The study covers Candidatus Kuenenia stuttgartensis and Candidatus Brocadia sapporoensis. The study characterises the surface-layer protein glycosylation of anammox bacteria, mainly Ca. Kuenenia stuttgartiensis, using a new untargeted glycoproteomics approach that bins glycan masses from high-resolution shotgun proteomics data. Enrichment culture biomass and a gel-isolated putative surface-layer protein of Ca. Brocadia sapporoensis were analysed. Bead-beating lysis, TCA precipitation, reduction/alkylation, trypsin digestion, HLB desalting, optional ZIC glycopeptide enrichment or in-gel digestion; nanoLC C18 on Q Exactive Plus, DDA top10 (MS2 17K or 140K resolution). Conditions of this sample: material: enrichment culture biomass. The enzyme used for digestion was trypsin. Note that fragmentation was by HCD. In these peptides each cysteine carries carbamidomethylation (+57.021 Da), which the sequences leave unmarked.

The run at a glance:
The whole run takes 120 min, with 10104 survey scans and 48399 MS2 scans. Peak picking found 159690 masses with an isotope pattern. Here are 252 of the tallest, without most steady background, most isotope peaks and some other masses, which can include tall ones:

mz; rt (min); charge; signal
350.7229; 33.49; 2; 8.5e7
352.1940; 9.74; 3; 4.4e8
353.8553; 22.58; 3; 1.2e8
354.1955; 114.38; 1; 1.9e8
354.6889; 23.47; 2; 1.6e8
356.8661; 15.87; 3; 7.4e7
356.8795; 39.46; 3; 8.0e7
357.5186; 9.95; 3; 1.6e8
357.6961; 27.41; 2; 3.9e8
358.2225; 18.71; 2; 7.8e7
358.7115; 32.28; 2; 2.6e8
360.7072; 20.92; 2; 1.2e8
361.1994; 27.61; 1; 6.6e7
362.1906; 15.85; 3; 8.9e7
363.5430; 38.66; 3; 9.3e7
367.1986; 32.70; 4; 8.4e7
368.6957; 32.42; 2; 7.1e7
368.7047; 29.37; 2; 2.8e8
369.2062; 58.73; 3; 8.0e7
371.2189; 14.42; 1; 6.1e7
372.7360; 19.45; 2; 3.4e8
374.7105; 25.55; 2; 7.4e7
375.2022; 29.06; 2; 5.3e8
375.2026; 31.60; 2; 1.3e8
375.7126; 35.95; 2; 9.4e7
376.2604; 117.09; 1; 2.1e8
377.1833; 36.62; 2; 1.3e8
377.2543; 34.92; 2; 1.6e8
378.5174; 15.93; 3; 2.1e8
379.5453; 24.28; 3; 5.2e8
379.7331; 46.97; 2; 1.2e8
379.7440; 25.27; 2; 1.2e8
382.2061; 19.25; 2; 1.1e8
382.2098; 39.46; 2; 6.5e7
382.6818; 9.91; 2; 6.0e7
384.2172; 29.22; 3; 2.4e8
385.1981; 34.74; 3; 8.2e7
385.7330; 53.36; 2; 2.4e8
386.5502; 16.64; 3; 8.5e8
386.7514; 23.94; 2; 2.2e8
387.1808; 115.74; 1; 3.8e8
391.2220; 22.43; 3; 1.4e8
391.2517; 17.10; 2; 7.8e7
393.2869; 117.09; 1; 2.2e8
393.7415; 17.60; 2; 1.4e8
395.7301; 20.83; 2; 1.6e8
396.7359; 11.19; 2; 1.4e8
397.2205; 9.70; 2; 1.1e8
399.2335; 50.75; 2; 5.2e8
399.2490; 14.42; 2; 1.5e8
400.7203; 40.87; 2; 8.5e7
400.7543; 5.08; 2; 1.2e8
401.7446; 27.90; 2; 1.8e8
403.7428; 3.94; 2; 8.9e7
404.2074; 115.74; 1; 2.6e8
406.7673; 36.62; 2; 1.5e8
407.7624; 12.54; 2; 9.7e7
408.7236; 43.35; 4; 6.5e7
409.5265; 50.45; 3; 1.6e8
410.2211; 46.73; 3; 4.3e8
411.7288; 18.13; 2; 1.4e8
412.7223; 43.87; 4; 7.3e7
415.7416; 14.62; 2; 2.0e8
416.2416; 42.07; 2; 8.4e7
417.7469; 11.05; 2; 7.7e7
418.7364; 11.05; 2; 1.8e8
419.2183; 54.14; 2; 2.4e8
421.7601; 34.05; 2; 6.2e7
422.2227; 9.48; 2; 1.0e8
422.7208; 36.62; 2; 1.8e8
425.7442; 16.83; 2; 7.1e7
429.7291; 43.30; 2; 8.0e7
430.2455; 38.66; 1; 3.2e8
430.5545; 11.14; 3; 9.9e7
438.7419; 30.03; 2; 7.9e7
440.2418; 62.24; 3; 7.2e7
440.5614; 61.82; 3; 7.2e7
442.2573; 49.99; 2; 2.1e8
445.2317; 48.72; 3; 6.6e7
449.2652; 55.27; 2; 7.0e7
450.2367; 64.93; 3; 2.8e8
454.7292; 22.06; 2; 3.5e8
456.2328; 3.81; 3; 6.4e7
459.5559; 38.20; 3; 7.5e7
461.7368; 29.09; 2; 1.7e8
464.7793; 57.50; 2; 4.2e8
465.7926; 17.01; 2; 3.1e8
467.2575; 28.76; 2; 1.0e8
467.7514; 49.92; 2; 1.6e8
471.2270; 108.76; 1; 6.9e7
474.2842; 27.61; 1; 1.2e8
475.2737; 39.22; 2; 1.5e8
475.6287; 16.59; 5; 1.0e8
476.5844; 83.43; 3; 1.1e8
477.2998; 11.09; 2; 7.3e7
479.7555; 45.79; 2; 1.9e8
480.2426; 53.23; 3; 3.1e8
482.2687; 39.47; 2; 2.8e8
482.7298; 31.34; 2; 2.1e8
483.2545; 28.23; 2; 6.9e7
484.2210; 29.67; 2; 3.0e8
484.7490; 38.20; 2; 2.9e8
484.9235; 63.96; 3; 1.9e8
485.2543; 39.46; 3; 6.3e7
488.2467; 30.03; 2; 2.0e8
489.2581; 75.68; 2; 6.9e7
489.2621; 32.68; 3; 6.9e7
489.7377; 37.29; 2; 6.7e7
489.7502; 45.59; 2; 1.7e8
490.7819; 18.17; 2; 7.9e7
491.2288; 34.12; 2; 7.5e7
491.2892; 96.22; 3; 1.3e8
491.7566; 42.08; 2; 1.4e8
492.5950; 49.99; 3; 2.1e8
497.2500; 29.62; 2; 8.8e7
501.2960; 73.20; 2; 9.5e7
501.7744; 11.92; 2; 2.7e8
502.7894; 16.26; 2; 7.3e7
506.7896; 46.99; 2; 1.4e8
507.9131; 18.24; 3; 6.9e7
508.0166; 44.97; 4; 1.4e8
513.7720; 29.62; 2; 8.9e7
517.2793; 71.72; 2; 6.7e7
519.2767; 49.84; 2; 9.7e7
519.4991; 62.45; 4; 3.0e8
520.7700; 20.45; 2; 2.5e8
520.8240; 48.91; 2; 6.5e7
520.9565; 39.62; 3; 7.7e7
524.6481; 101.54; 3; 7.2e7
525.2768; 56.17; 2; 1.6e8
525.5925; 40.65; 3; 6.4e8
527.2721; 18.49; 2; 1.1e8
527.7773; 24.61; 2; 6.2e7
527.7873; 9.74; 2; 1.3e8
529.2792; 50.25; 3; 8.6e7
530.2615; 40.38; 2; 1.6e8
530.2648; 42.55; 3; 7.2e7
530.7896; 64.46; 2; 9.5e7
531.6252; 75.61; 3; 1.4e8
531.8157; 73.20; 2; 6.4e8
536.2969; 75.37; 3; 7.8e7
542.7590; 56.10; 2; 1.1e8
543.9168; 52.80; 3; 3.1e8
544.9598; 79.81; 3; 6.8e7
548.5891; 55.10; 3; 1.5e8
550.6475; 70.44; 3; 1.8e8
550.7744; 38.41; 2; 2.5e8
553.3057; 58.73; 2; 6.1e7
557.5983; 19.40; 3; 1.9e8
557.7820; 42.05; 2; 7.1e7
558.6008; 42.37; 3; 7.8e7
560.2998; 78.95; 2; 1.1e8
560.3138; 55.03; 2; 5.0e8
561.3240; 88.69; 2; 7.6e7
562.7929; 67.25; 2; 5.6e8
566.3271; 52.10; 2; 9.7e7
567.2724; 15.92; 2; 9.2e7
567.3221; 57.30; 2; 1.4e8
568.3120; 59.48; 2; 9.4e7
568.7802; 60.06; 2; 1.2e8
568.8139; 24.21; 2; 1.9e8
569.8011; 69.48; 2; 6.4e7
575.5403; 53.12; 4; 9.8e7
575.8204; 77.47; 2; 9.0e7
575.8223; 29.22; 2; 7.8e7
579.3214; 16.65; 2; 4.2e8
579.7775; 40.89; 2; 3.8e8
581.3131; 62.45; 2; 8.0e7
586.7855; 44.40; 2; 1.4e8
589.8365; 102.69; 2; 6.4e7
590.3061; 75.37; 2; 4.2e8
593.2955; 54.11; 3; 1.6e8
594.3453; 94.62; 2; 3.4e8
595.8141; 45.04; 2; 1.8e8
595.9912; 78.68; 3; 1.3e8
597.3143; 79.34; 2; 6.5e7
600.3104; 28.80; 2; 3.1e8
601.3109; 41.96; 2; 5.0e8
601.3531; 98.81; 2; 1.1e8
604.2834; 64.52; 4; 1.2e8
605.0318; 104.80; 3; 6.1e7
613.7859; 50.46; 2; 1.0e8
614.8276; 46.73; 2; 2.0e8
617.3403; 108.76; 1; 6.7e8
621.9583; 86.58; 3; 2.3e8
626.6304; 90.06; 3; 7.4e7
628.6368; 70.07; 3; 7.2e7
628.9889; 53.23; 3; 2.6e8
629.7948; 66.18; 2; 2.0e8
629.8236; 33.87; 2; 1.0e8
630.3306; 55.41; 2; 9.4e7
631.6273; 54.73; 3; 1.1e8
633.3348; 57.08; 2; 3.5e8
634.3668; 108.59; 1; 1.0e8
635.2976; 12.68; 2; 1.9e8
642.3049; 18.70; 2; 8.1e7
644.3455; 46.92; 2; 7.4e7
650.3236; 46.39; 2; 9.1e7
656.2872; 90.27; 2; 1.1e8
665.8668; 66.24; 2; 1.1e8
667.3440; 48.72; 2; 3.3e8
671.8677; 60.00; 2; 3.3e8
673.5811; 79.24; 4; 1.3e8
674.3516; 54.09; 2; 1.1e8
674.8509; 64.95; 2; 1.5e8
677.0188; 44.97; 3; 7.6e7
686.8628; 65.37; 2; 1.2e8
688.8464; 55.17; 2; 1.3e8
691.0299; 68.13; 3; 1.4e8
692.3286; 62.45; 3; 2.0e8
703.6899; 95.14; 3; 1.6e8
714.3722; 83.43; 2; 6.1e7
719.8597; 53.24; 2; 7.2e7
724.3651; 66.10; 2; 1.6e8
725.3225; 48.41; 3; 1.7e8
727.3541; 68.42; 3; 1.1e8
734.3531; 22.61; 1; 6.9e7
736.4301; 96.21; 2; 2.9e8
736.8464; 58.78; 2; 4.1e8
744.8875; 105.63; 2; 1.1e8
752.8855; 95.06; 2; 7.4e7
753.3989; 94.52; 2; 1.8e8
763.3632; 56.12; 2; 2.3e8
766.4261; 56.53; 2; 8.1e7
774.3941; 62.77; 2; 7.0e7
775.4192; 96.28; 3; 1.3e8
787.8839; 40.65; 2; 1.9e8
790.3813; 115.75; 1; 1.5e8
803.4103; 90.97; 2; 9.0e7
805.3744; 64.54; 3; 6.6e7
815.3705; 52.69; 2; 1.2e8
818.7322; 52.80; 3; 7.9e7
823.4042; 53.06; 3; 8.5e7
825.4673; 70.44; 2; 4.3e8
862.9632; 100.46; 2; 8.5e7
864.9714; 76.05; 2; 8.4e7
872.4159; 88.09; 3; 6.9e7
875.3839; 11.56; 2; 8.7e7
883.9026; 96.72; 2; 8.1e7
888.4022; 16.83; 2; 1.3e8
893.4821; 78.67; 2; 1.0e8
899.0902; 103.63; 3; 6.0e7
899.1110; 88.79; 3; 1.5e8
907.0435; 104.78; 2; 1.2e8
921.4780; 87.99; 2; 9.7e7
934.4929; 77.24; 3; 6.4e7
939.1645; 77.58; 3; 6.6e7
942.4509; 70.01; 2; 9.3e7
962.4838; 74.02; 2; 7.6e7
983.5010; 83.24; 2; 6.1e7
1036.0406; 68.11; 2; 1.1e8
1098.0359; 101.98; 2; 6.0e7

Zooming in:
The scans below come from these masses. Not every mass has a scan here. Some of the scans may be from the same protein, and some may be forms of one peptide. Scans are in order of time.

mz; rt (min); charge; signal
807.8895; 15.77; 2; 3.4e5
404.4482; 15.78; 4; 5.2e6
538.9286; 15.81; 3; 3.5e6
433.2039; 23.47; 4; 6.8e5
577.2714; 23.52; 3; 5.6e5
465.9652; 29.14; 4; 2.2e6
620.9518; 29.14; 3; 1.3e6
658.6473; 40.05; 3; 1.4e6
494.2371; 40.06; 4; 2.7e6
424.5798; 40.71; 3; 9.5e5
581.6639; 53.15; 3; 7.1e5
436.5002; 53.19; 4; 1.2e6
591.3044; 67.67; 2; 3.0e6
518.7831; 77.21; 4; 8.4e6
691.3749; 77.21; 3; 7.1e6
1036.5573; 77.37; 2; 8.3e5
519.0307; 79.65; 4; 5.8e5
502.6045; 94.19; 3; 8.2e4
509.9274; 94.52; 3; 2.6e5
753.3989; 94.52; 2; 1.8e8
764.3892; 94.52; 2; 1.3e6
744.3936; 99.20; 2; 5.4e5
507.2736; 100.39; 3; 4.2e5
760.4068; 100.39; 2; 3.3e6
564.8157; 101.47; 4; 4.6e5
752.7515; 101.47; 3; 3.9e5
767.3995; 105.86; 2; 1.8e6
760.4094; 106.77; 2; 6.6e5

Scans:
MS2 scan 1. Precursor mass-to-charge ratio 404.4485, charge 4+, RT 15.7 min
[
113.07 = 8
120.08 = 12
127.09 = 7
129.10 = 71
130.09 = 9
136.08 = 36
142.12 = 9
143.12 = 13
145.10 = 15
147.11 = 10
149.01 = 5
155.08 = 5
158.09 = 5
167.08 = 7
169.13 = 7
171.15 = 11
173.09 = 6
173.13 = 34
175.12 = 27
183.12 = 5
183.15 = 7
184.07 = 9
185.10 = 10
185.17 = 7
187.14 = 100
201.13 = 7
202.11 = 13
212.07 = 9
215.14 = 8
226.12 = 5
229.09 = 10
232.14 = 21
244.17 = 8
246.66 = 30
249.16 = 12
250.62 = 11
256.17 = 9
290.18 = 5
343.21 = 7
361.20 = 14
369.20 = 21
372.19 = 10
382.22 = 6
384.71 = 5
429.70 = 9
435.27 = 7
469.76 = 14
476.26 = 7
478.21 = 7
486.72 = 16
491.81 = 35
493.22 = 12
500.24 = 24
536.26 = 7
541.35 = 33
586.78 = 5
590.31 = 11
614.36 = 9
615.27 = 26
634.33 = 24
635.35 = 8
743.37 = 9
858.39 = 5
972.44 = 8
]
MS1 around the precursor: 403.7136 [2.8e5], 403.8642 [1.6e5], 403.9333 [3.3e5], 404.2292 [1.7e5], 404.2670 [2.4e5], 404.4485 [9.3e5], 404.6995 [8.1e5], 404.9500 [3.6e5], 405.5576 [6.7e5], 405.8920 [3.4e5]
Peak annotations:
175.12	y1 +R
232.14	y2 +G
369.20	y3 +H
185.10	y3^2+
500.24	y4 +M
250.62	y4^2+
615.27	y5 +D
743.37	y6 +K
372.19	y6^2+
858.39	y7 +D
429.70	y7^2+
972.44	y8 +N
486.72	y8^2+
536.26	y9^2+ +V
586.78	y10^2+ +T
215.14	b2 +TI
158.09	y1-NH3
478.21	y8-NH3^2+
187.14	a2
Candidate: TINNTVNDKDMHGR
Probability correct: 0.99

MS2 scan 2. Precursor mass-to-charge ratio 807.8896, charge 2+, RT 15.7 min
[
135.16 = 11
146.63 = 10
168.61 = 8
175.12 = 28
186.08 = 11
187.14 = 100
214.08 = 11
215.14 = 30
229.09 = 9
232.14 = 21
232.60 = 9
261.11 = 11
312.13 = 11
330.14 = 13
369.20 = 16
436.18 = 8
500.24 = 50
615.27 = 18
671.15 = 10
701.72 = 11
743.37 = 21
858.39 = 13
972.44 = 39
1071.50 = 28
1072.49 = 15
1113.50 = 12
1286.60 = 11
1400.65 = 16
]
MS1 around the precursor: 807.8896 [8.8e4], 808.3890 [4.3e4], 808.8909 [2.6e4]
The same neutral mass as scan 1, in a different charge state and at about the same time. Recurring here: scan 1's y1, y2, y3, y4, y5, y6, y7 and y8.
Peak annotations:
175.12	y1 +R
232.14	y2 +G
369.20	y3 +H
500.24	y4 +M
615.27	y5 +D
743.37	y6 +K
858.39	y7 +D
972.44	y8 +N
1071.50	y9 +V
1286.60	y11 +NT
1400.65	y12 +N
215.14	b2 +TI
187.14	a2
229.09	internal-NN
312.13	internal-NNT-H2O
330.14	internal-NNT
Candidate: TINNTVNDKDMHGR
Probability correct: 0.99

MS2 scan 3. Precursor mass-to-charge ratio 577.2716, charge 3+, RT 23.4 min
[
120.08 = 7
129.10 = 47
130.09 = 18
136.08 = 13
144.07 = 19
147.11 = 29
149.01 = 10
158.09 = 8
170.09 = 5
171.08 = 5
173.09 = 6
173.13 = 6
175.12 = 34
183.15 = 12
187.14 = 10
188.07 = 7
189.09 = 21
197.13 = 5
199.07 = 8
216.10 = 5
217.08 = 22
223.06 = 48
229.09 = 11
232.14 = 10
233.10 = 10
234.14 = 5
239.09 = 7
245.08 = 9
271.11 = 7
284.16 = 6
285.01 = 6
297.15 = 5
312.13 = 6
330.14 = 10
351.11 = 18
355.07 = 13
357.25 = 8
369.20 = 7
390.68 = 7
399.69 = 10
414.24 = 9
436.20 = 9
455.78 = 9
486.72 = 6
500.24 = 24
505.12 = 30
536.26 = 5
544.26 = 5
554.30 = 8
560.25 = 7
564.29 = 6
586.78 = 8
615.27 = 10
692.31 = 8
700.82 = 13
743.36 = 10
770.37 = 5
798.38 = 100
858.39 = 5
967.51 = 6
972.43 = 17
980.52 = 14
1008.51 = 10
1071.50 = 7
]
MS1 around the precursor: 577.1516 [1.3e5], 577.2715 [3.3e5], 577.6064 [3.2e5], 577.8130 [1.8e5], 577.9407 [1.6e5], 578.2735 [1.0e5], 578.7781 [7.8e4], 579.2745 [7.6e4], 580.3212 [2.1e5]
Against scan 1, this peptide measures about 115.03 Da heavier. Shared peaks include that scan's y4, y5, y6, y7, y8, y8^2+, y9^2+ and y10^2+.
Peak annotations:
175.12	y1 +R
232.14	y2 +G
369.20	y3 +H
500.24	y4 +M
615.27	y5 +D
743.36	y6 +K
858.39	y7 +D
972.43	y8 +N
486.72	y8^2+
1071.50	y9 +V
536.26	y9^2+
586.78	y10^2+ +T
700.82	y12^2+ +NN
217.08	b2 +DT
158.09	y1-NH3
692.31	y12-NH3^2+
199.07	b2-H2O
189.09	a2
312.13	internal-NNT-H2O
330.14	internal-NNT
Candidate: DTINNTVNDKDMHGR
Probability correct: 0.99

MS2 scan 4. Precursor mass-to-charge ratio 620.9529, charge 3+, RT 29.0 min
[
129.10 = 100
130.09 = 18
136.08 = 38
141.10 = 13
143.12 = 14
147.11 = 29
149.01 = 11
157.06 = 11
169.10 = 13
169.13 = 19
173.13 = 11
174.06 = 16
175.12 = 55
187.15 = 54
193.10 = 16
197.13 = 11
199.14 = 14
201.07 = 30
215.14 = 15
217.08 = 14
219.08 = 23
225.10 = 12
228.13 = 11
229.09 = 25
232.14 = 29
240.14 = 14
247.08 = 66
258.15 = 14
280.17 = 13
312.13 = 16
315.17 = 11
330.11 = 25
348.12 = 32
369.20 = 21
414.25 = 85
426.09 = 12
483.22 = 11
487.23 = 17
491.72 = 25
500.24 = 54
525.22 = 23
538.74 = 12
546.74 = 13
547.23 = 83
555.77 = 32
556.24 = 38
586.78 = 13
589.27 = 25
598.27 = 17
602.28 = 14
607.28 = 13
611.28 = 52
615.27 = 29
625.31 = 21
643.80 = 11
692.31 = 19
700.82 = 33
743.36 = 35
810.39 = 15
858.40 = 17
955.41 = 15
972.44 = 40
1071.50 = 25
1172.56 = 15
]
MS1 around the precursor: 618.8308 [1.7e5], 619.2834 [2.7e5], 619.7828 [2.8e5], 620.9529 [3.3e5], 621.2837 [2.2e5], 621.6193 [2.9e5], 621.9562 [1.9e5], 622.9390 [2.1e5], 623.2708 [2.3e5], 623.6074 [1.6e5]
Relative to scan 3, the neutral mass is about 131.04 Da heavier. Shared peaks include scan 3's y4, y5, y6, y7, y8, y9, y10^2+ and y12^2+. Moved by the same mass: that scan's b2 to 348.12 (b3 here).
Peak annotations:
175.12	y1 +R
232.14	y2 +G
369.20	y3 +H
500.24	y4 +M
615.27	y5 +D
743.36	y6 +K
858.40	y7 +D
972.44	y8 +N
1071.50	y9 +V
1172.56	y10 +T
586.78	y10^2+
643.80	y11^2+ +N
700.82	y12^2+ +N
247.08	b2 +MD
348.12	b3 +T
483.22	y4-NH3
955.41	y8-NH3
692.31	y12-NH3^2+
330.11	b3-H2O
219.08	a2
315.17	internal-NTV
Candidate: MDTINNTVNDKDMHGR
Probability correct: 0.99

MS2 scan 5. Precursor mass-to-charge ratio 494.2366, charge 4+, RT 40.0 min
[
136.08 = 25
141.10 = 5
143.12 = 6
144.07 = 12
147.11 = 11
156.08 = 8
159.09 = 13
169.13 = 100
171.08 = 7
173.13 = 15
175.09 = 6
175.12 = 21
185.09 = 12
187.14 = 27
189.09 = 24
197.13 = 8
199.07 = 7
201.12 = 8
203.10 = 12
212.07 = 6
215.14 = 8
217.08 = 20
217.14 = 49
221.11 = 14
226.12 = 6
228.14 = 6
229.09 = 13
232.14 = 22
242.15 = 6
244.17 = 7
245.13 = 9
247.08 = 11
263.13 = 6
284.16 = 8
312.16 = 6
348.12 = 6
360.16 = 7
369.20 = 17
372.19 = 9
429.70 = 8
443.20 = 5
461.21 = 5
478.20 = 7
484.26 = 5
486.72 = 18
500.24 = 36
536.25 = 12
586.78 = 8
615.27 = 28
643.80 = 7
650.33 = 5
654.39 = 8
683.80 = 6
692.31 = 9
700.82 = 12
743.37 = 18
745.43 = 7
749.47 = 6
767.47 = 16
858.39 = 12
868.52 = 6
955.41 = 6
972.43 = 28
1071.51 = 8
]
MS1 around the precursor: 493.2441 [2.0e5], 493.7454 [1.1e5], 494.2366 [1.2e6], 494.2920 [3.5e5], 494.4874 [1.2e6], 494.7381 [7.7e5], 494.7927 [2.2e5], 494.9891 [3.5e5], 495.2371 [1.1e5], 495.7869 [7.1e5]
Compared with scan 4, this peptide measures about 113.08 Da heavier. Recurring here: scan 4's y5, y6, y7, y8, y9, y10^2+, y11^2+ and y12^2+. Moved by the same mass: that scan's b2 to 360.16 (b3 here), b3 to 461.21 (b4 here).
Peak annotations:
175.12	y1 +R
232.14	y2 +G
369.20	y3 +H
500.24	y4 +M
615.27	y5 +D
743.37	y6 +K
372.19	y6^2+
858.39	y7 +D
429.70	y7^2+
972.43	y8 +N
486.72	y8^2+
1071.51	y9 +V
536.25	y9^2+
586.78	y10^2+ +T
643.80	y11^2+ +N
700.82	y12^2+ +N
245.13	b2 +LM
360.16	b3 +D
461.21	b4 +T
955.41	y8-NH3
478.20	y8-NH3^2+
692.31	y12-NH3^2+
443.20	b4-H2O
217.14	a2
173.13	internal-TV-CO
187.14	internal-TI-CO
189.09	internal-DT-CO
197.13	internal-TI-H2O
199.07	internal-DT-H2O
201.12	internal-TV
215.14	internal-TI
217.08	internal-DT
228.14	internal-IN
229.09	internal-NN
247.08	internal-MD
348.12	internal-MDT
Candidate: LMDTINNTVNDKDMHGR
Probability correct: 0.99

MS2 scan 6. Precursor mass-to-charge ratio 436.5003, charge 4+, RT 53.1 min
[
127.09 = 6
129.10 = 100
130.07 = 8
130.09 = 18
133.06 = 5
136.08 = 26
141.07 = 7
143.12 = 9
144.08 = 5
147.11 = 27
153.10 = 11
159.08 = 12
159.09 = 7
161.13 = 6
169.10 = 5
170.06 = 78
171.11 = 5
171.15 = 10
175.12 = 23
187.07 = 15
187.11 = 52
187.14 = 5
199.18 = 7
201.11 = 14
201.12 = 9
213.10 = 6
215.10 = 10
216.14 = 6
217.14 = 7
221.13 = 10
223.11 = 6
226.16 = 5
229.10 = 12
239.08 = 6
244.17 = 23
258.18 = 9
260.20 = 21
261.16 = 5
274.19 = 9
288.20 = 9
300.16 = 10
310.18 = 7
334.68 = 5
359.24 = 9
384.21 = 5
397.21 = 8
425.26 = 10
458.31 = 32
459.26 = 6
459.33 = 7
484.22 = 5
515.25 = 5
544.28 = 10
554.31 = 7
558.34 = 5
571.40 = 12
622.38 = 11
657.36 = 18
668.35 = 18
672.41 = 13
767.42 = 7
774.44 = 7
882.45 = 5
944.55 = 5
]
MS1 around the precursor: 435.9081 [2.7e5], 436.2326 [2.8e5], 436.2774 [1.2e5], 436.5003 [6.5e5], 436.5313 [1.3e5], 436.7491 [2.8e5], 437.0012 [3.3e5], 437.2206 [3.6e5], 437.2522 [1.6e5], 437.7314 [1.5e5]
Peak annotations:
147.11	y1 +K
260.20	y2 +L
774.44	y7
944.55	y9 +GL
201.12	b2 +LS
129.10	y1-H2O
130.09	y1-NH3
Candidate: LSKPMIEGLGVKDDLK
Probability correct: 0.85

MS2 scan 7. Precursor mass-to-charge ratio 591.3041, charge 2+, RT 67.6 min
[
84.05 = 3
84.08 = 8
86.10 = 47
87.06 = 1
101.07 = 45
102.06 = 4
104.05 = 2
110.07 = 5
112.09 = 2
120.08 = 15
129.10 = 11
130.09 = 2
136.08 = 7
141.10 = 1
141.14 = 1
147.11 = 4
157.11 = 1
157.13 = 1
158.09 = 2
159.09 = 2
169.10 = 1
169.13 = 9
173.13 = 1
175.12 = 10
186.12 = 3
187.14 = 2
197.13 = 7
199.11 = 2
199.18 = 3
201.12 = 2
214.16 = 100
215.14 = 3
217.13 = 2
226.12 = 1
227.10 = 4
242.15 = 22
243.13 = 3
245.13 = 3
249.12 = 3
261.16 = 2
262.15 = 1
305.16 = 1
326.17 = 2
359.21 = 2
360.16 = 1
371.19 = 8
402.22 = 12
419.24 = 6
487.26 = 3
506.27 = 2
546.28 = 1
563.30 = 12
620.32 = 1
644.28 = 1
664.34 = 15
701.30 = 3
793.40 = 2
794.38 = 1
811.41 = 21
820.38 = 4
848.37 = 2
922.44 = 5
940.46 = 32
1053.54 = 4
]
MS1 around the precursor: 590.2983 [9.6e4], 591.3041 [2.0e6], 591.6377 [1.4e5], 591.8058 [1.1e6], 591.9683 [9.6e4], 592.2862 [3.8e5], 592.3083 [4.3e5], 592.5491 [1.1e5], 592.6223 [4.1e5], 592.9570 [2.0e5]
Peak annotations: no ion series assigned
Candidate: no peptide assigned

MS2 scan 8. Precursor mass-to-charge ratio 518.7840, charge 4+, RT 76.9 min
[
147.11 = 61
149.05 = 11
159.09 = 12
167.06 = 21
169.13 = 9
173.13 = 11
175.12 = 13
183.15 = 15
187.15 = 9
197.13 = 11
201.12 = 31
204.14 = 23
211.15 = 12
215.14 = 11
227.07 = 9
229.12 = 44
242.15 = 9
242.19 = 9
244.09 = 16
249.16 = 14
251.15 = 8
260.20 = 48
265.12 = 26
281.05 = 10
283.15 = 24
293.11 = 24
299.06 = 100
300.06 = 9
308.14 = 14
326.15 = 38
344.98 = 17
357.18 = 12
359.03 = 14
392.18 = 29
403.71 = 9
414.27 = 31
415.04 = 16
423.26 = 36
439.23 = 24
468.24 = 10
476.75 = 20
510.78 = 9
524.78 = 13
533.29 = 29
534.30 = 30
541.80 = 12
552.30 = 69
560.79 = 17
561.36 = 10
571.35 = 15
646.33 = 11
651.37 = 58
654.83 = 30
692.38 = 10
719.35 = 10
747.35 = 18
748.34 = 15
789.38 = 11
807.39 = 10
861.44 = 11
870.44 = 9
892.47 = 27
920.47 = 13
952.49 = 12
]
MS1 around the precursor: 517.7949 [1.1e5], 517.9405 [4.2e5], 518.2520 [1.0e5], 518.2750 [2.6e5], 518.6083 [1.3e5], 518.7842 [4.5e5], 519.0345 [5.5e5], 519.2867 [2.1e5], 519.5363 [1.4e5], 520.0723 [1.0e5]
Peak annotations:
147.11	y1 +K
260.20	y2 +L
423.26	y3 +Y
552.30	y4 +E
651.37	y5 +V
326.15	b3 +TSH
439.23	b4 +L
952.49	b8
476.75	b8^2+
533.29	b9^2+ +L
654.83	b11^2+ +QD
242.19	y2-H2O
534.30	y4-H2O
308.14	b3-H2O
403.71	b7-NH3^2+
524.78	b9-NH3^2+
646.33	b11-NH3^2+
357.18	internal-LQD
392.18	internal-VEY
Candidate: TSHLKQQELQDLVEYLK
Probability correct: 0.99

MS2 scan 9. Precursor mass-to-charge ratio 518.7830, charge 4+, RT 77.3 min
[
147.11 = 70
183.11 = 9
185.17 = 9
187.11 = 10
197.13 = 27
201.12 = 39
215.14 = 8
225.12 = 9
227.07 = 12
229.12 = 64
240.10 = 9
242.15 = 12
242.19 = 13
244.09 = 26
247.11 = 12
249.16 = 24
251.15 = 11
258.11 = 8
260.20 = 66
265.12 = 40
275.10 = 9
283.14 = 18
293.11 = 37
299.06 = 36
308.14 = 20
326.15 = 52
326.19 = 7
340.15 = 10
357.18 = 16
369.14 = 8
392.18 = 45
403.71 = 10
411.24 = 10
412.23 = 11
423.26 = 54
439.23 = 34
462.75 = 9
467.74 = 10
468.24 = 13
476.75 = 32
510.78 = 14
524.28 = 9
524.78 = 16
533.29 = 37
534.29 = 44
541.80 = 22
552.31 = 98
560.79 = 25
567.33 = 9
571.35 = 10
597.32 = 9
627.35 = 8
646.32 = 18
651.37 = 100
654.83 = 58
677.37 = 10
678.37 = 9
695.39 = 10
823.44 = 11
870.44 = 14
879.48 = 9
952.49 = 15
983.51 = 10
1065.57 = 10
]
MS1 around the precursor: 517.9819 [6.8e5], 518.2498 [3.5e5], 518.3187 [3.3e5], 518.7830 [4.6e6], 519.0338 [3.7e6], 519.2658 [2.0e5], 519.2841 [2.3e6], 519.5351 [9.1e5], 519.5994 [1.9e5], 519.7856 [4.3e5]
The same precursor as scan 8 and at about the same time. Recurring here: scan 8's b8^2+, b9^2+, b11^2+, y1, y2, y3, y4 and y5.
Peak annotations:
147.11	y1 +K
260.20	y2 +L
423.26	y3 +Y
552.31	y4 +E
651.37	y5 +V
326.19	y5^2+
879.48	y7 +DL
326.15	b3 +TSH
439.23	b4 +L
567.33	b5 +K
695.39	b6 +Q
823.44	b7 +Q
412.23	b7^2+
952.49	b8 +E
476.75	b8^2+
1065.57	b9 +L
533.29	b9^2+
597.32	b10^2+ +Q
654.83	b11^2+ +D
242.19	y2-H2O
534.29	y4-H2O
308.14	b3-H2O
677.37	b6-H2O
678.37	b6-NH3
403.71	b7-NH3^2+
467.74	b8-H2O^2+
524.28	b9-H2O^2+
524.78	b9-NH3^2+
646.32	b11-NH3^2+
411.24	a4
201.12	internal-DL-CO
229.12	internal-DL
240.10	internal-QE-H2O
242.15	internal-LQ
244.09	internal-QD
251.15	internal-HL
258.11	internal-QE
265.12	internal-EY-CO
275.10	internal-EY-H2O
293.11	internal-EY
357.18	internal-LQD
392.18	internal-VEY
Candidate: TSHLKQQELQDLVEYLK
Probability correct: 0.99

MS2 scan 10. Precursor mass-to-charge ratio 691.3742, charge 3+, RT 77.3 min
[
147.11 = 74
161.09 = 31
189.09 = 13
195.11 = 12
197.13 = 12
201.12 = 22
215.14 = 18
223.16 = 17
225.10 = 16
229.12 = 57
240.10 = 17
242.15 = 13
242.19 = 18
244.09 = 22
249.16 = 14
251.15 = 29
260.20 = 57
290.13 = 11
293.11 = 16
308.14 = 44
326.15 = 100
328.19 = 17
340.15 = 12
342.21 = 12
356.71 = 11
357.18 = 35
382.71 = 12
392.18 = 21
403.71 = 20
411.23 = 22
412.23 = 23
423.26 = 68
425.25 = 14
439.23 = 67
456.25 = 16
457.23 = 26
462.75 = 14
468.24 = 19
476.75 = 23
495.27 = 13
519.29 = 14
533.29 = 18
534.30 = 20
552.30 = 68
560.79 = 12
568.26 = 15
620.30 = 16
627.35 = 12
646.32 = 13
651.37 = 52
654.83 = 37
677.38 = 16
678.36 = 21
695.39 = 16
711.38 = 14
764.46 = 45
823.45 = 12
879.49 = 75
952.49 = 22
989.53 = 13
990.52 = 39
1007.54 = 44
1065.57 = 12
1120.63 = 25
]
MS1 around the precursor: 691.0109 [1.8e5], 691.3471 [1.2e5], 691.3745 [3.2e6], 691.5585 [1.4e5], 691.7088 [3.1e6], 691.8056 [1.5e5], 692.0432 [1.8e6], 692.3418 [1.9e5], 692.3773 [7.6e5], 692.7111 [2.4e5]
Same neutral mass as scan 9, in a different charge state and at about the same time. Recurring here: scan 9's b9^2+, b11^2+, y1, y2, y3, y4, y5 and y7.
Peak annotations:
147.11	y1 +K
260.20	y2 +L
423.26	y3 +Y
552.30	y4 +E
651.37	y5 +V
764.46	y6 +L
879.49	y7 +D
1007.54	y8 +Q
1120.63	y9 +L
189.09	b2 +TS
326.15	b3 +H
439.23	b4 +L
695.39	b6 +KQ
823.45	b7 +Q
412.23	b7^2+
952.49	b8 +E
476.75	b8^2+
1065.57	b9 +L
533.29	b9^2+
654.83	b11^2+ +QD
711.38	b12^2+ +L
242.19	y2-H2O
534.30	y4-H2O
989.53	y8-H2O
990.52	y8-NH3
495.27	y8-H2O^2+
308.14	b3-H2O
677.38	b6-H2O
678.36	b6-NH3
403.71	b7-NH3^2+
468.24	b8-NH3^2+
646.32	b11-NH3^2+
161.09	a2
411.23	a4
201.12	internal-DL-CO
223.16	internal-HL-CO
225.10	internal-SH
229.12	internal-DL
242.15	internal-LQ
244.09	internal-QD
251.15	internal-HL
293.11	internal-EY
328.19	internal-DLV
342.21	internal-LVE
357.18	internal-LQD
392.18	internal-VEY
457.23	internal-DLVE
Candidate: TSHLKQQELQDLVEYLK
Probability correct: 0.99

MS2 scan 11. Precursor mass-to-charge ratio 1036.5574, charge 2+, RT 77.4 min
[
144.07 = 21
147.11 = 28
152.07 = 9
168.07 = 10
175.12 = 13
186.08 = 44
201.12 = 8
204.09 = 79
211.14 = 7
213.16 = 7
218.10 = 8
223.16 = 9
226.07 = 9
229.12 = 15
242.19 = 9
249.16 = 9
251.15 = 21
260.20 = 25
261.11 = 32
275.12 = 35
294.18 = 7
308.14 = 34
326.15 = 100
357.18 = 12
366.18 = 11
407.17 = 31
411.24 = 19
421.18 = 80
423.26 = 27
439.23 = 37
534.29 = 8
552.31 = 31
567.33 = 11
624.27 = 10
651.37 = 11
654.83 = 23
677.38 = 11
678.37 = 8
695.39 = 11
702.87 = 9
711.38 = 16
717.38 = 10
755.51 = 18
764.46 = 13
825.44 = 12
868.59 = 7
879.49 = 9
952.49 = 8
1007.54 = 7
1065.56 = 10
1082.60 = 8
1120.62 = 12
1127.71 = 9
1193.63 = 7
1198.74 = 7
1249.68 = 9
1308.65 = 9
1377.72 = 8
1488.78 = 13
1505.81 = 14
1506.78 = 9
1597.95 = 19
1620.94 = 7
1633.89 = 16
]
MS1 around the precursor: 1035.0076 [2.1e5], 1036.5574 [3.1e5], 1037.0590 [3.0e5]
The same neutral mass as scan 10, in a different charge state and at about the same time. The peaks in common include that scan's y2, y3, y4, y5, y6, y7, y8 and y9.
Peak annotations:
147.11	y1 +K
260.20	y2 +L
423.26	y3 +Y
552.31	y4 +E
651.37	y5 +V
764.46	y6 +L
879.49	y7 +D
1007.54	y8 +Q
1120.62	y9 +L
1249.68	y10 +E
1377.72	y11 +Q
1505.81	y12 +Q
1633.89	y13 +K
326.15	b3 +TSH
439.23	b4 +L
567.33	b5 +K
695.39	b6 +Q
952.49	b8 +QE
1065.56	b9 +L
1193.63	b10 +Q
1308.65	b11 +D
654.83	b11^2+
711.38	b12^2+ +L
825.44	b14^2+ +VE
242.19	y2-H2O
534.29	y4-H2O
1488.78	y12-NH3
308.14	b3-H2O
677.38	b6-H2O
678.37	b6-NH3
702.87	b12-NH3^2+
411.24	a4
201.12	internal-DL-CO
213.16	internal-LV
223.16	internal-HL-CO
229.12	internal-DL
251.15	internal-HL
357.18	internal-LQD
Candidate: TSHLKQQELQDLVEYLK
Probability correct: 0.99

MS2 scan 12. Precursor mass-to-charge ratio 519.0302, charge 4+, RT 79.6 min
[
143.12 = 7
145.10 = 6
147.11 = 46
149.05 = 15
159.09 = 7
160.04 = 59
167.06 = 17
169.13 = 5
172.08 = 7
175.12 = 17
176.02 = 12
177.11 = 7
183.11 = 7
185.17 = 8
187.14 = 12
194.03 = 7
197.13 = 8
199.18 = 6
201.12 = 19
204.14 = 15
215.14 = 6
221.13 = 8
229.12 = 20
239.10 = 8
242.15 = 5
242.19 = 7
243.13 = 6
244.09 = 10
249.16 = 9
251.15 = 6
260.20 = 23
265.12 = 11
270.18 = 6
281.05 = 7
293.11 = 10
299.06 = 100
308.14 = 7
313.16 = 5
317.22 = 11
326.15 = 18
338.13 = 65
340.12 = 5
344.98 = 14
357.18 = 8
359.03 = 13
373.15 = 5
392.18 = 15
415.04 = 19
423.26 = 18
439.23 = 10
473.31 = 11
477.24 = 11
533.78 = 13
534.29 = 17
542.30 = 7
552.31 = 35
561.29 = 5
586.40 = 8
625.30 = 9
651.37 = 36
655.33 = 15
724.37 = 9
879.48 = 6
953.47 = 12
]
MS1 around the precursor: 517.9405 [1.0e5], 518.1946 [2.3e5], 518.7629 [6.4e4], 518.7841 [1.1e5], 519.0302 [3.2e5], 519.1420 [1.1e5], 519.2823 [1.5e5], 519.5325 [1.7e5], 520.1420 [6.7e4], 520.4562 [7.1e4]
Compared with scan 8, the neutral mass is about 0.98 Da heavier. Recurring here: scan 8's b3, b4, y1, y2, y3, y4 and y5. Moved by the same mass, divided by the ion's charge: scan 8's b8 to 953.47, b8^2+ to 477.24, b9^2+ to 533.78, b11^2+ to 655.33.
Peak annotations:
147.11	y1 +K
260.20	y2 +L
423.26	y3 +Y
552.31	y4 +E
651.37	y5 +V
879.48	y7 +DL
326.15	b3 +TSH
439.23	b4 +L
953.47	b8
477.24	b8^2+
533.78	b9^2+ +L
655.33	b11^2+ +QD
242.19	y2-H2O
534.29	y4-H2O
308.14	b3-H2O
357.18	internal-LQD
392.18	internal-VEY
Candidate: TSHLKQQ[Deamidated]ELQDLVEYLK
Probability correct: 0.50
Other contenders: TSHLKQ[Deamidated]QELQDLVEYLK - 0.45

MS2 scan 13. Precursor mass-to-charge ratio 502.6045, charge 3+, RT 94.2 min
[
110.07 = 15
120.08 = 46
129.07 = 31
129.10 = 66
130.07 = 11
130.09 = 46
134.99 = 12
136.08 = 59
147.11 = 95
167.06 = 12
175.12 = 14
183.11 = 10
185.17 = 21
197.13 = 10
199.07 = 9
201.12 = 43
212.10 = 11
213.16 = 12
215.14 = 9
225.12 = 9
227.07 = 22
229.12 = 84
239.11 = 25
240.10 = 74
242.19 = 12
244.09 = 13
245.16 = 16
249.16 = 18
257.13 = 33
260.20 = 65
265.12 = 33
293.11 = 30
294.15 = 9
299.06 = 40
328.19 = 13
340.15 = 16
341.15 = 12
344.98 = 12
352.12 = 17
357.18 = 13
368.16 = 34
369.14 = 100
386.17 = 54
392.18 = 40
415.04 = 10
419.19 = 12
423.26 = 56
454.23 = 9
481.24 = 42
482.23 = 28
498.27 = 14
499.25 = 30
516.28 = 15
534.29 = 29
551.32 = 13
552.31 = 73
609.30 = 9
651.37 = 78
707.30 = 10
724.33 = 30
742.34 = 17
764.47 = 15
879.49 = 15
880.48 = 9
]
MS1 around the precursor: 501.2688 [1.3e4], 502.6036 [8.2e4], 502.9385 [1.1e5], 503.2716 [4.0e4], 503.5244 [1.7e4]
Compared with scan 11, this peptide measures about 566.31 Da lighter. Shared peaks include scan 11's y1, y2, y3, y4, y5 and y7. Shifted by that mass: scan 11's b9 to 499.25 (b4 here), b11 to 742.34 (b6 here).
Peak annotations:
147.11	y1 +K
260.20	y2 +L
423.26	y3 +Y
552.31	y4 +E
651.37	y5 +V
879.49	y7 +DL
257.13	b2 +QQ
386.17	b3 +E
499.25	b4 +L
742.34	b6 +QD
129.10	y1-H2O
130.09	y1-NH3
242.19	y2-H2O
534.29	y4-H2O
239.11	b2-H2O
240.10	b2-NH3
368.16	b3-H2O
369.14	b3-NH3
481.24	b4-H2O
482.23	b4-NH3
609.30	b5-H2O
724.33	b6-H2O
185.17	internal-LV-CO
201.12	internal-DL-CO
213.16	internal-LV
229.12	internal-DL
244.09	internal-QD
265.12	internal-EY-CO
293.11	internal-EY
328.19	internal-DLV
357.18	internal-LQD
392.18	internal-VEY
136.08	imm(Y)
Candidate: QQELQDLVEYLK
Probability correct: 0.99

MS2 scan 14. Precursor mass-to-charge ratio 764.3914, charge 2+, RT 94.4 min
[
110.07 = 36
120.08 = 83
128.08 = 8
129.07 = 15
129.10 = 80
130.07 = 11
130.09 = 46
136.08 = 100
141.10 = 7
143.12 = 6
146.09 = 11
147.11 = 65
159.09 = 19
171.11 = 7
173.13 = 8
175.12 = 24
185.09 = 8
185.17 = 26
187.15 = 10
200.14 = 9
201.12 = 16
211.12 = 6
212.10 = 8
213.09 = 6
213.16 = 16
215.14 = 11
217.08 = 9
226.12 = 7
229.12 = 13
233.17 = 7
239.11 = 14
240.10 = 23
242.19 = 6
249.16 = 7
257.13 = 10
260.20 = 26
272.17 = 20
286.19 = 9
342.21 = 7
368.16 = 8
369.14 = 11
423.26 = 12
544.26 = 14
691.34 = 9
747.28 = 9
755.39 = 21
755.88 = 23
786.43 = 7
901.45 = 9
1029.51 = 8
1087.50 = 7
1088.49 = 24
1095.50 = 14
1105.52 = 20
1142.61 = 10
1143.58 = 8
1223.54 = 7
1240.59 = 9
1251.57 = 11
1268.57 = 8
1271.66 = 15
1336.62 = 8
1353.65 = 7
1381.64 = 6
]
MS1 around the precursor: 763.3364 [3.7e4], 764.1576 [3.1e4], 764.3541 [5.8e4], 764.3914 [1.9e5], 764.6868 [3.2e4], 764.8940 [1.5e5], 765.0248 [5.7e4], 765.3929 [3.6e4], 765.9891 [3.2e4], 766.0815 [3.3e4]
Compared with scan 13, this peptide measures about 21.98 Da heavier. Recurring here: scan 13's b2, y1, y2 and y3. Shifted by that mass: scan 13's y7 to 901.45.
Peak annotations:
147.11	y1 +K
260.20	y2 +L
423.26	y3 +Y
786.43	y6 +LVE[Cation:Na]
901.45	y7 +D
1029.51	y8 +Q
1142.61	y9 +L
1271.66	y10 +E
257.13	b2 +QQ
1105.52	b9
1268.57	b10 +Y
1381.64	b11 +L
129.10	y1-H2O
130.09	y1-NH3
242.19	y2-H2O
691.34	y11-H2O^2+
239.11	b2-H2O
240.10	b2-NH3
368.16	b3-H2O
369.14	b3-NH3
1087.50	b9-H2O
1088.49	b9-NH3
1251.57	b10-NH3
755.39	parent-H2O^2+
755.88	parent-NH3^2+
185.17	internal-LV-CO
201.12	internal-DL-CO
213.16	internal-LV
229.12	internal-DL
136.08	imm(Y)
Candidate: QQELQDLVEYLK + a sodium ion in place of a proton (+21.982 Da) (site open)
Probability correct: 0.90

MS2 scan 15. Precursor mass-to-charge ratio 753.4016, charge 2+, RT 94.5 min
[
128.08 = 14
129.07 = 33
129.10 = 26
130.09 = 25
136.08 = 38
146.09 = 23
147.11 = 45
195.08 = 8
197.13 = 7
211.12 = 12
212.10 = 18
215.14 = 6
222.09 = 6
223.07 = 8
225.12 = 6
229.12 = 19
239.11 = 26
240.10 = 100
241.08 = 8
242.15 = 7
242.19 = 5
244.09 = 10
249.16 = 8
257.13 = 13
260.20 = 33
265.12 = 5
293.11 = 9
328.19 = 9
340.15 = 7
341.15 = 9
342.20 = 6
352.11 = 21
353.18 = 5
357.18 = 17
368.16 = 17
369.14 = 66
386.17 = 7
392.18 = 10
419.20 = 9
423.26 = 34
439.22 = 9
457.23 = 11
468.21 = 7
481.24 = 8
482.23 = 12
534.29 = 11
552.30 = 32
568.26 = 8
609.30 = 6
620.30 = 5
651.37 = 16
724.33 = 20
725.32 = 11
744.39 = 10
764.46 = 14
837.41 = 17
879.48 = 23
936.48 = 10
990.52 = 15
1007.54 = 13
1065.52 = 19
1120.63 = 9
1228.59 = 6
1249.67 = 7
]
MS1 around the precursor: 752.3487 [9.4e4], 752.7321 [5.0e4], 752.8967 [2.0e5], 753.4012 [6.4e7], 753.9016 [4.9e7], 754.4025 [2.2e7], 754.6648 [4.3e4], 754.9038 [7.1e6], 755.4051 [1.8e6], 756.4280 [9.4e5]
Same neutral mass as scan 13, at another charge and at about the same time. Recurring here: scan 13's b2, b3, y1, y2, y3, y4, y5 and y7.
Peak annotations:
147.11	y1 +K
260.20	y2 +L
423.26	y3 +Y
552.30	y4 +E
651.37	y5 +V
764.46	y6 +L
879.48	y7 +D
1007.54	y8 +Q
1120.63	y9 +L
1249.67	y10 +E
257.13	b2 +QQ
386.17	b3 +E
129.10	y1-H2O
130.09	y1-NH3
242.19	y2-H2O
534.29	y4-H2O
990.52	y8-NH3
239.11	b2-H2O
240.10	b2-NH3
368.16	b3-H2O
369.14	b3-NH3
481.24	b4-H2O
482.23	b4-NH3
609.30	b5-H2O
724.33	b6-H2O
837.41	b7-H2O
936.48	b8-H2O
1065.52	b9-H2O
1228.59	b10-H2O
744.39	parent-H2O^2+
229.12	internal-DL
242.15	internal-LQ
244.09	internal-QD
265.12	internal-EY-CO
293.11	internal-EY
328.19	internal-DLV
342.20	internal-LVE
357.18	internal-LQD
392.18	internal-VEY
457.23	internal-DLVE
136.08	imm(Y)
Candidate: QQELQDLVEYLK
Probability correct: 0.99

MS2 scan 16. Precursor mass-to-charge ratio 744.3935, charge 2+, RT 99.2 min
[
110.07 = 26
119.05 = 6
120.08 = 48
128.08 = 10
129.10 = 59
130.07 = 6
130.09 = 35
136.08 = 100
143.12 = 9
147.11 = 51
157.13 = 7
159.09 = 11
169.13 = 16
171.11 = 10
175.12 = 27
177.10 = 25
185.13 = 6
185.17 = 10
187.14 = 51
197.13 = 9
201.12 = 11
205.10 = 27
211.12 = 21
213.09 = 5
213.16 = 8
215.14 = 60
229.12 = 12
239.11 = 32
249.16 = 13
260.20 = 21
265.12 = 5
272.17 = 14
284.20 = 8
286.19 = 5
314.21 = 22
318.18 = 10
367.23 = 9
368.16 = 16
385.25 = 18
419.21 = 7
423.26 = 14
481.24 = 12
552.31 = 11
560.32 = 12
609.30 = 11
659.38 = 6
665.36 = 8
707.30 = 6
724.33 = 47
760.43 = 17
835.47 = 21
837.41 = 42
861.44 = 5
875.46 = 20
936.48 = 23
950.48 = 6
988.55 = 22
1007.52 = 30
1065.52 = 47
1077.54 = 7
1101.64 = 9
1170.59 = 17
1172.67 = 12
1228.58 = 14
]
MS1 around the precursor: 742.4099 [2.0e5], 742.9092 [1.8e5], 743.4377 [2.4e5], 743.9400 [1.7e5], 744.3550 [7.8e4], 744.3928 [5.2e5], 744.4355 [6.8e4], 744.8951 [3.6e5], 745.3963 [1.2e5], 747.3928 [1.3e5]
Compared with scan 15, the neutral mass is about 18.02 Da lighter. The peaks in common include scan 15's y1, y2, y3 and y4.
Peak annotations:
147.11	y1 +K
260.20	y2 +L
423.26	y3 +Y
552.31	y4 +E
724.33	b6
837.41	b7 +L
936.48	b8 +V
1065.52	b9 +E
1228.58	b10 +Y
129.10	y1-H2O
130.09	y1-NH3
239.11	b2-H2O
368.16	b3-H2O
481.24	b4-H2O
609.30	b5-H2O
707.30	b6-NH3
136.08	imm(Y)
Candidate: QQELQD[Dehydrated]LVEYLK
Probability correct: 0.70
Other contenders: QQE[Dehydrated]LQDLVEYLK - 0.20

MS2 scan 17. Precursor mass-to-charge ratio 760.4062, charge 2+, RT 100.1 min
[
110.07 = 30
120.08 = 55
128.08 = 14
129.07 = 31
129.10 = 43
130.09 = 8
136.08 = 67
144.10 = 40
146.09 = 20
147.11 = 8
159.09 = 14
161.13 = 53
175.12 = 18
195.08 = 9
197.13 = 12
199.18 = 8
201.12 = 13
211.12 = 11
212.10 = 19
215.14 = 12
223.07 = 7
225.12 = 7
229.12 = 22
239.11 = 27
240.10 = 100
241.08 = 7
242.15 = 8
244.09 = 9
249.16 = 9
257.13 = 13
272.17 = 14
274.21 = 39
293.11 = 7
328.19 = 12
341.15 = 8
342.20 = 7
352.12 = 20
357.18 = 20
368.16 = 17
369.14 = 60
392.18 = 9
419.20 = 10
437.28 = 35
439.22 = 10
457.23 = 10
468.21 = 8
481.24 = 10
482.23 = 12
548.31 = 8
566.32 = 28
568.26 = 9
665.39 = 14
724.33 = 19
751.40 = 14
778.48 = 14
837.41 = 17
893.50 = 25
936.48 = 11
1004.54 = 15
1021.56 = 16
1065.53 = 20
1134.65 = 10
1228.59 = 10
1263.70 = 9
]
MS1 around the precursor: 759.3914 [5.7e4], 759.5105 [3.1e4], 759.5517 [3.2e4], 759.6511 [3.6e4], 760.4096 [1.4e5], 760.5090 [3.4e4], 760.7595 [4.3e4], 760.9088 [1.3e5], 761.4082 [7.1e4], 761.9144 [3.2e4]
Peak annotations: no ion series assigned
Candidate: unassigned

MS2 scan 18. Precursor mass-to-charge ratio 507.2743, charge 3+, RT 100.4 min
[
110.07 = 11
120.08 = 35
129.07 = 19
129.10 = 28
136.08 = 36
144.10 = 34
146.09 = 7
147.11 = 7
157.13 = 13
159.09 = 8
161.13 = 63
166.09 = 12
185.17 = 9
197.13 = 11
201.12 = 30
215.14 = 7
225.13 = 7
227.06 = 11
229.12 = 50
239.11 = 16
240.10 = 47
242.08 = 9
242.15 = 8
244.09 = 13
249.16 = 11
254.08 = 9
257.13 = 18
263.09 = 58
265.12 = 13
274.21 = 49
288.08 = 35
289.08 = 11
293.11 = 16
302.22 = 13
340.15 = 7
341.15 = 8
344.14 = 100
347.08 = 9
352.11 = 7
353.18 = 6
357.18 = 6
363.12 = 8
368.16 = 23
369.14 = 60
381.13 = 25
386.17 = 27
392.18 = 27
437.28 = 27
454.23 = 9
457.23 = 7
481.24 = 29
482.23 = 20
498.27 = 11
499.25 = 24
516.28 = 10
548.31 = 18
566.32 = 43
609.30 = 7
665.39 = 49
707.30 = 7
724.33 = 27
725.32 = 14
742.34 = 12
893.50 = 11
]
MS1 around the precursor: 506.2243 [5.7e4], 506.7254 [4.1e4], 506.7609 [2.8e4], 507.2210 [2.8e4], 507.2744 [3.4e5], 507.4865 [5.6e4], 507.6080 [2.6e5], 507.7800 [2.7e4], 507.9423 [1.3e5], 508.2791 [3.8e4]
Peak annotations: no ion series assigned
Candidate: not identified

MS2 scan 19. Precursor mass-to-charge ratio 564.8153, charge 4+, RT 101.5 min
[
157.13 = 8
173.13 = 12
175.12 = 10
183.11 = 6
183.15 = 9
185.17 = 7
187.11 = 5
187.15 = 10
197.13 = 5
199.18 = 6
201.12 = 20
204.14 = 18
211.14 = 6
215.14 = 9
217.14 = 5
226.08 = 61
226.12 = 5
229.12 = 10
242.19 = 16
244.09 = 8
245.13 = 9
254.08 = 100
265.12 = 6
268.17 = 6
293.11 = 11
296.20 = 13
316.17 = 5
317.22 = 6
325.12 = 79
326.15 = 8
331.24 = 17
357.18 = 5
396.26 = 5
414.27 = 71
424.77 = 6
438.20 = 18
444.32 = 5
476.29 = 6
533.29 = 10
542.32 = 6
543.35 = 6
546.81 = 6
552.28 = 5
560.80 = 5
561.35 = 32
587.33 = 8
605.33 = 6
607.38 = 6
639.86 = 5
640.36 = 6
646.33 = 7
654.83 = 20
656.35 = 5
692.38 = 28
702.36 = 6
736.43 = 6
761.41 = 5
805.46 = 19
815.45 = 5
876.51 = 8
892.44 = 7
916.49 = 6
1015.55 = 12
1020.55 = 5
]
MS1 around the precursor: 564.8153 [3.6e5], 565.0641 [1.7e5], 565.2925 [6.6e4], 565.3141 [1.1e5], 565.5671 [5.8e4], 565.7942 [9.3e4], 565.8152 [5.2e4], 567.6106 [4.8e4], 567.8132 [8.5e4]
Against scan 8, the neutral mass is about 184.13 Da heavier. Recurring here: scan 8's b3, b9^2+ and b11^2+. Moved by the same mass: scan 8's y1 to 331.24 (y3 here), y2 to 444.32 (y4 here), y3 to 607.38 (y5 here), y4 to 736.43 (y6 here).
Peak annotations:
331.24	y3 +KAL
444.32	y4 +L
607.38	y5 +Y
736.43	y6 +E
326.15	b3 +TSH
533.29	b9^2+
654.83	b11^2+ +QD
Candidate: TSHLKQQELQDLVEYLKAL
Probability correct: 0.90

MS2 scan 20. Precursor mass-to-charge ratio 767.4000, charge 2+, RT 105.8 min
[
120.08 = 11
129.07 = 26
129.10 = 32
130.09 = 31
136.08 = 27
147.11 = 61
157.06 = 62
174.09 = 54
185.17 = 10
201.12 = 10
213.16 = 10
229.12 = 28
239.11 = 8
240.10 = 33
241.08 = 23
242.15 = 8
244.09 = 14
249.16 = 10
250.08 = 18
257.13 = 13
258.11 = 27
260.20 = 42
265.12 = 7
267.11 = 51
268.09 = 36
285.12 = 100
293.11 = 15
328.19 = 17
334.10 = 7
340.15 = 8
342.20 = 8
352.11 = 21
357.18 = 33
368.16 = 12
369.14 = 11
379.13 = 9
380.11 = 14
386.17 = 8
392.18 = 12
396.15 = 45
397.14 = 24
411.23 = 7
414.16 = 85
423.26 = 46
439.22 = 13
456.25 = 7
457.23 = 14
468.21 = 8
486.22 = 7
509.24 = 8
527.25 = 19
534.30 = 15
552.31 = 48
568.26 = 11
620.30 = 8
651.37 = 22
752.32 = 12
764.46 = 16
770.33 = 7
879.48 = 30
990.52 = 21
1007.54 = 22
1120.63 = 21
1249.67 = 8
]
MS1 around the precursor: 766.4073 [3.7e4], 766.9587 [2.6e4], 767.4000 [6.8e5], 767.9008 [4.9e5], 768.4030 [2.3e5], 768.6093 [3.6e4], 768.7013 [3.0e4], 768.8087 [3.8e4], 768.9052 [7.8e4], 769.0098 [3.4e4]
Relative to scan 13, the neutral mass is about 27.99 Da heavier. The peaks in common include that scan's y1, y2, y3, y4, y5 and y7. Moved by the same mass: that scan's b2 to 285.12, b3 to 414.16, b4 to 527.25, b6 to 770.33.
Peak annotations:
147.11	y1 +K
260.20	y2 +L
423.26	y3 +Y
552.31	y4 +E
651.37	y5 +V
764.46	y6 +L
879.48	y7 +D
1007.54	y8 +Q
1120.63	y9 +L
1249.67	y10 +E
157.06	b1 +[Formyl]-Q
285.12	b2 +Q
414.16	b3 +E
527.25	b4 +L
770.33	b6 +QD
129.10	y1-H2O
130.09	y1-NH3
534.30	y4-H2O
990.52	y8-NH3
267.11	b2-H2O
268.09	b2-NH3
396.15	b3-H2O
397.14	b3-NH3
509.24	b4-H2O
752.32	b6-H2O
129.07	a1
257.13	a2
386.17	a3
185.17	internal-LV-CO
201.12	internal-DL-CO
213.16	internal-LV
229.12	internal-DL
240.10	internal-QE-H2O
242.15	internal-LQ
244.09	internal-QD
258.11	internal-QE
265.12	internal-EY-CO
293.11	internal-EY
328.19	internal-DLV
342.20	internal-LVE
357.18	internal-LQD
392.18	internal-VEY
456.25	internal-QDLV
457.23	internal-DLVE
486.22	internal-ELQD
136.08	imm(Y)
Candidate: [Formyl]-QQELQDLVEYLK
Probability correct: 0.85

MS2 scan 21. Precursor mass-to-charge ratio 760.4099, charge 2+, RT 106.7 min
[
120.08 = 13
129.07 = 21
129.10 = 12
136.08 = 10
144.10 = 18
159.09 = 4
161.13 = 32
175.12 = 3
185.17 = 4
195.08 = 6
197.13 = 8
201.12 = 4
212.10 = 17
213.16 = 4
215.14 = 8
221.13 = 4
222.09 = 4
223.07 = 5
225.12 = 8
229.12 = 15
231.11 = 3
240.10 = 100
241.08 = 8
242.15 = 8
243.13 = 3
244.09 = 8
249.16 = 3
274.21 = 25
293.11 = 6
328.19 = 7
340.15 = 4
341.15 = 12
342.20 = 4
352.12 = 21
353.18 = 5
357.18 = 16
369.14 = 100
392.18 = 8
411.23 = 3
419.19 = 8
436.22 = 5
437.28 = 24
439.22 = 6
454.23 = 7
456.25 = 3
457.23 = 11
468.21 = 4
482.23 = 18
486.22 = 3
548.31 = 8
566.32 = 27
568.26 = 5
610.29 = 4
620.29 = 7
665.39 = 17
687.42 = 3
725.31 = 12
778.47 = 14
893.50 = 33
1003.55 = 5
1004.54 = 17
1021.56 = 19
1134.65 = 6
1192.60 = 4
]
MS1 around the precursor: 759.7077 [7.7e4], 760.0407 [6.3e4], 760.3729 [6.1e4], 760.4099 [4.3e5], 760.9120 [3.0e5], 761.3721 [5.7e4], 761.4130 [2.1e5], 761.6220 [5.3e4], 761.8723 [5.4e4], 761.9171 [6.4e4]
Peak annotations: no ion series assigned
Candidate: no reliable match

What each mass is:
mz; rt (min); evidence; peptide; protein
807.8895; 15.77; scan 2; TINNTVNDKDMHGR; kuste2860
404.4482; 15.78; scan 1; TINNTVNDKDMHGR; kuste2860
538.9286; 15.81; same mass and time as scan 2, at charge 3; TINNTVNDKDMHGR; kuste2860
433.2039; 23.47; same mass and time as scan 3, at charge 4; DTINNTVNDKDMHGR; kuste2860
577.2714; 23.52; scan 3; DTINNTVNDKDMHGR; kuste2860
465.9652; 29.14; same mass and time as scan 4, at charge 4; MDTINNTVNDKDMHGR; kuste2860
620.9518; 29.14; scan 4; MDTINNTVNDKDMHGR; kuste2860
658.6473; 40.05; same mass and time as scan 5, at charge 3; LMDTINNTVNDKDMHGR; kuste2860
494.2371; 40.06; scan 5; LMDTINNTVNDKDMHGR; kuste2860
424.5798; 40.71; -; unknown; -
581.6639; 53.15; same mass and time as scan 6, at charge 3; LSKPMIEGLGVKDDLK; pyrB
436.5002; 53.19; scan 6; LSKPMIEGLGVKDDLK; pyrB
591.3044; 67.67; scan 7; unknown; -
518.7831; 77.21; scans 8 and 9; TSHLKQQELQDLVEYLK; kuste2860
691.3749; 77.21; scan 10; TSHLKQQELQDLVEYLK; kuste2860
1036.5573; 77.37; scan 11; TSHLKQQELQDLVEYLK; kuste2860
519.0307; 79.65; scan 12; TSHLKQQ[Deamidated]ELQDLVEYLK (site uncertain); kuste2860
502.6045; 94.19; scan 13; QQELQDLVEYLK; kuste2860
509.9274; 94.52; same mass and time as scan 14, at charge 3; QQELQDLVEYLK with a sodium ion in place of a proton (+21.982 Da); the site is not settled; kuste2860
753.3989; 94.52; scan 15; QQELQDLVEYLK; kuste2860
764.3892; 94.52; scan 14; QQELQDLVEYLK + a sodium ion in place of a proton (+21.982 Da) (site open); kuste2860
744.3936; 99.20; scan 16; QQELQD[Dehydrated]LVEYLK (site uncertain); kuste2860
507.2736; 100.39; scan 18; unknown; -
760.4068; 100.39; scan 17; unknown; -
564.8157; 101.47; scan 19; TSHLKQQELQDLVEYLKAL; kuste2860
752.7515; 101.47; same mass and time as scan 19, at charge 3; TSHLKQQELQDLVEYLKAL; kuste2860
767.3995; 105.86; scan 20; [Formyl]-QQELQDLVEYLK; kuste2860
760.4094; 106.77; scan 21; unknown; -

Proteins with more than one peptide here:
- Scans 1, 2, 3, 4, 5, 8, 9, 10, 11, 12, 13, 14, 15, 16, 19 and 20: 7 peptides of Hydrazine synthase subunit gamma (kuste2860, Q1Q0T3, Kuenenia stuttgartiensis). These scans cover residues 318-353 of its 353 residues.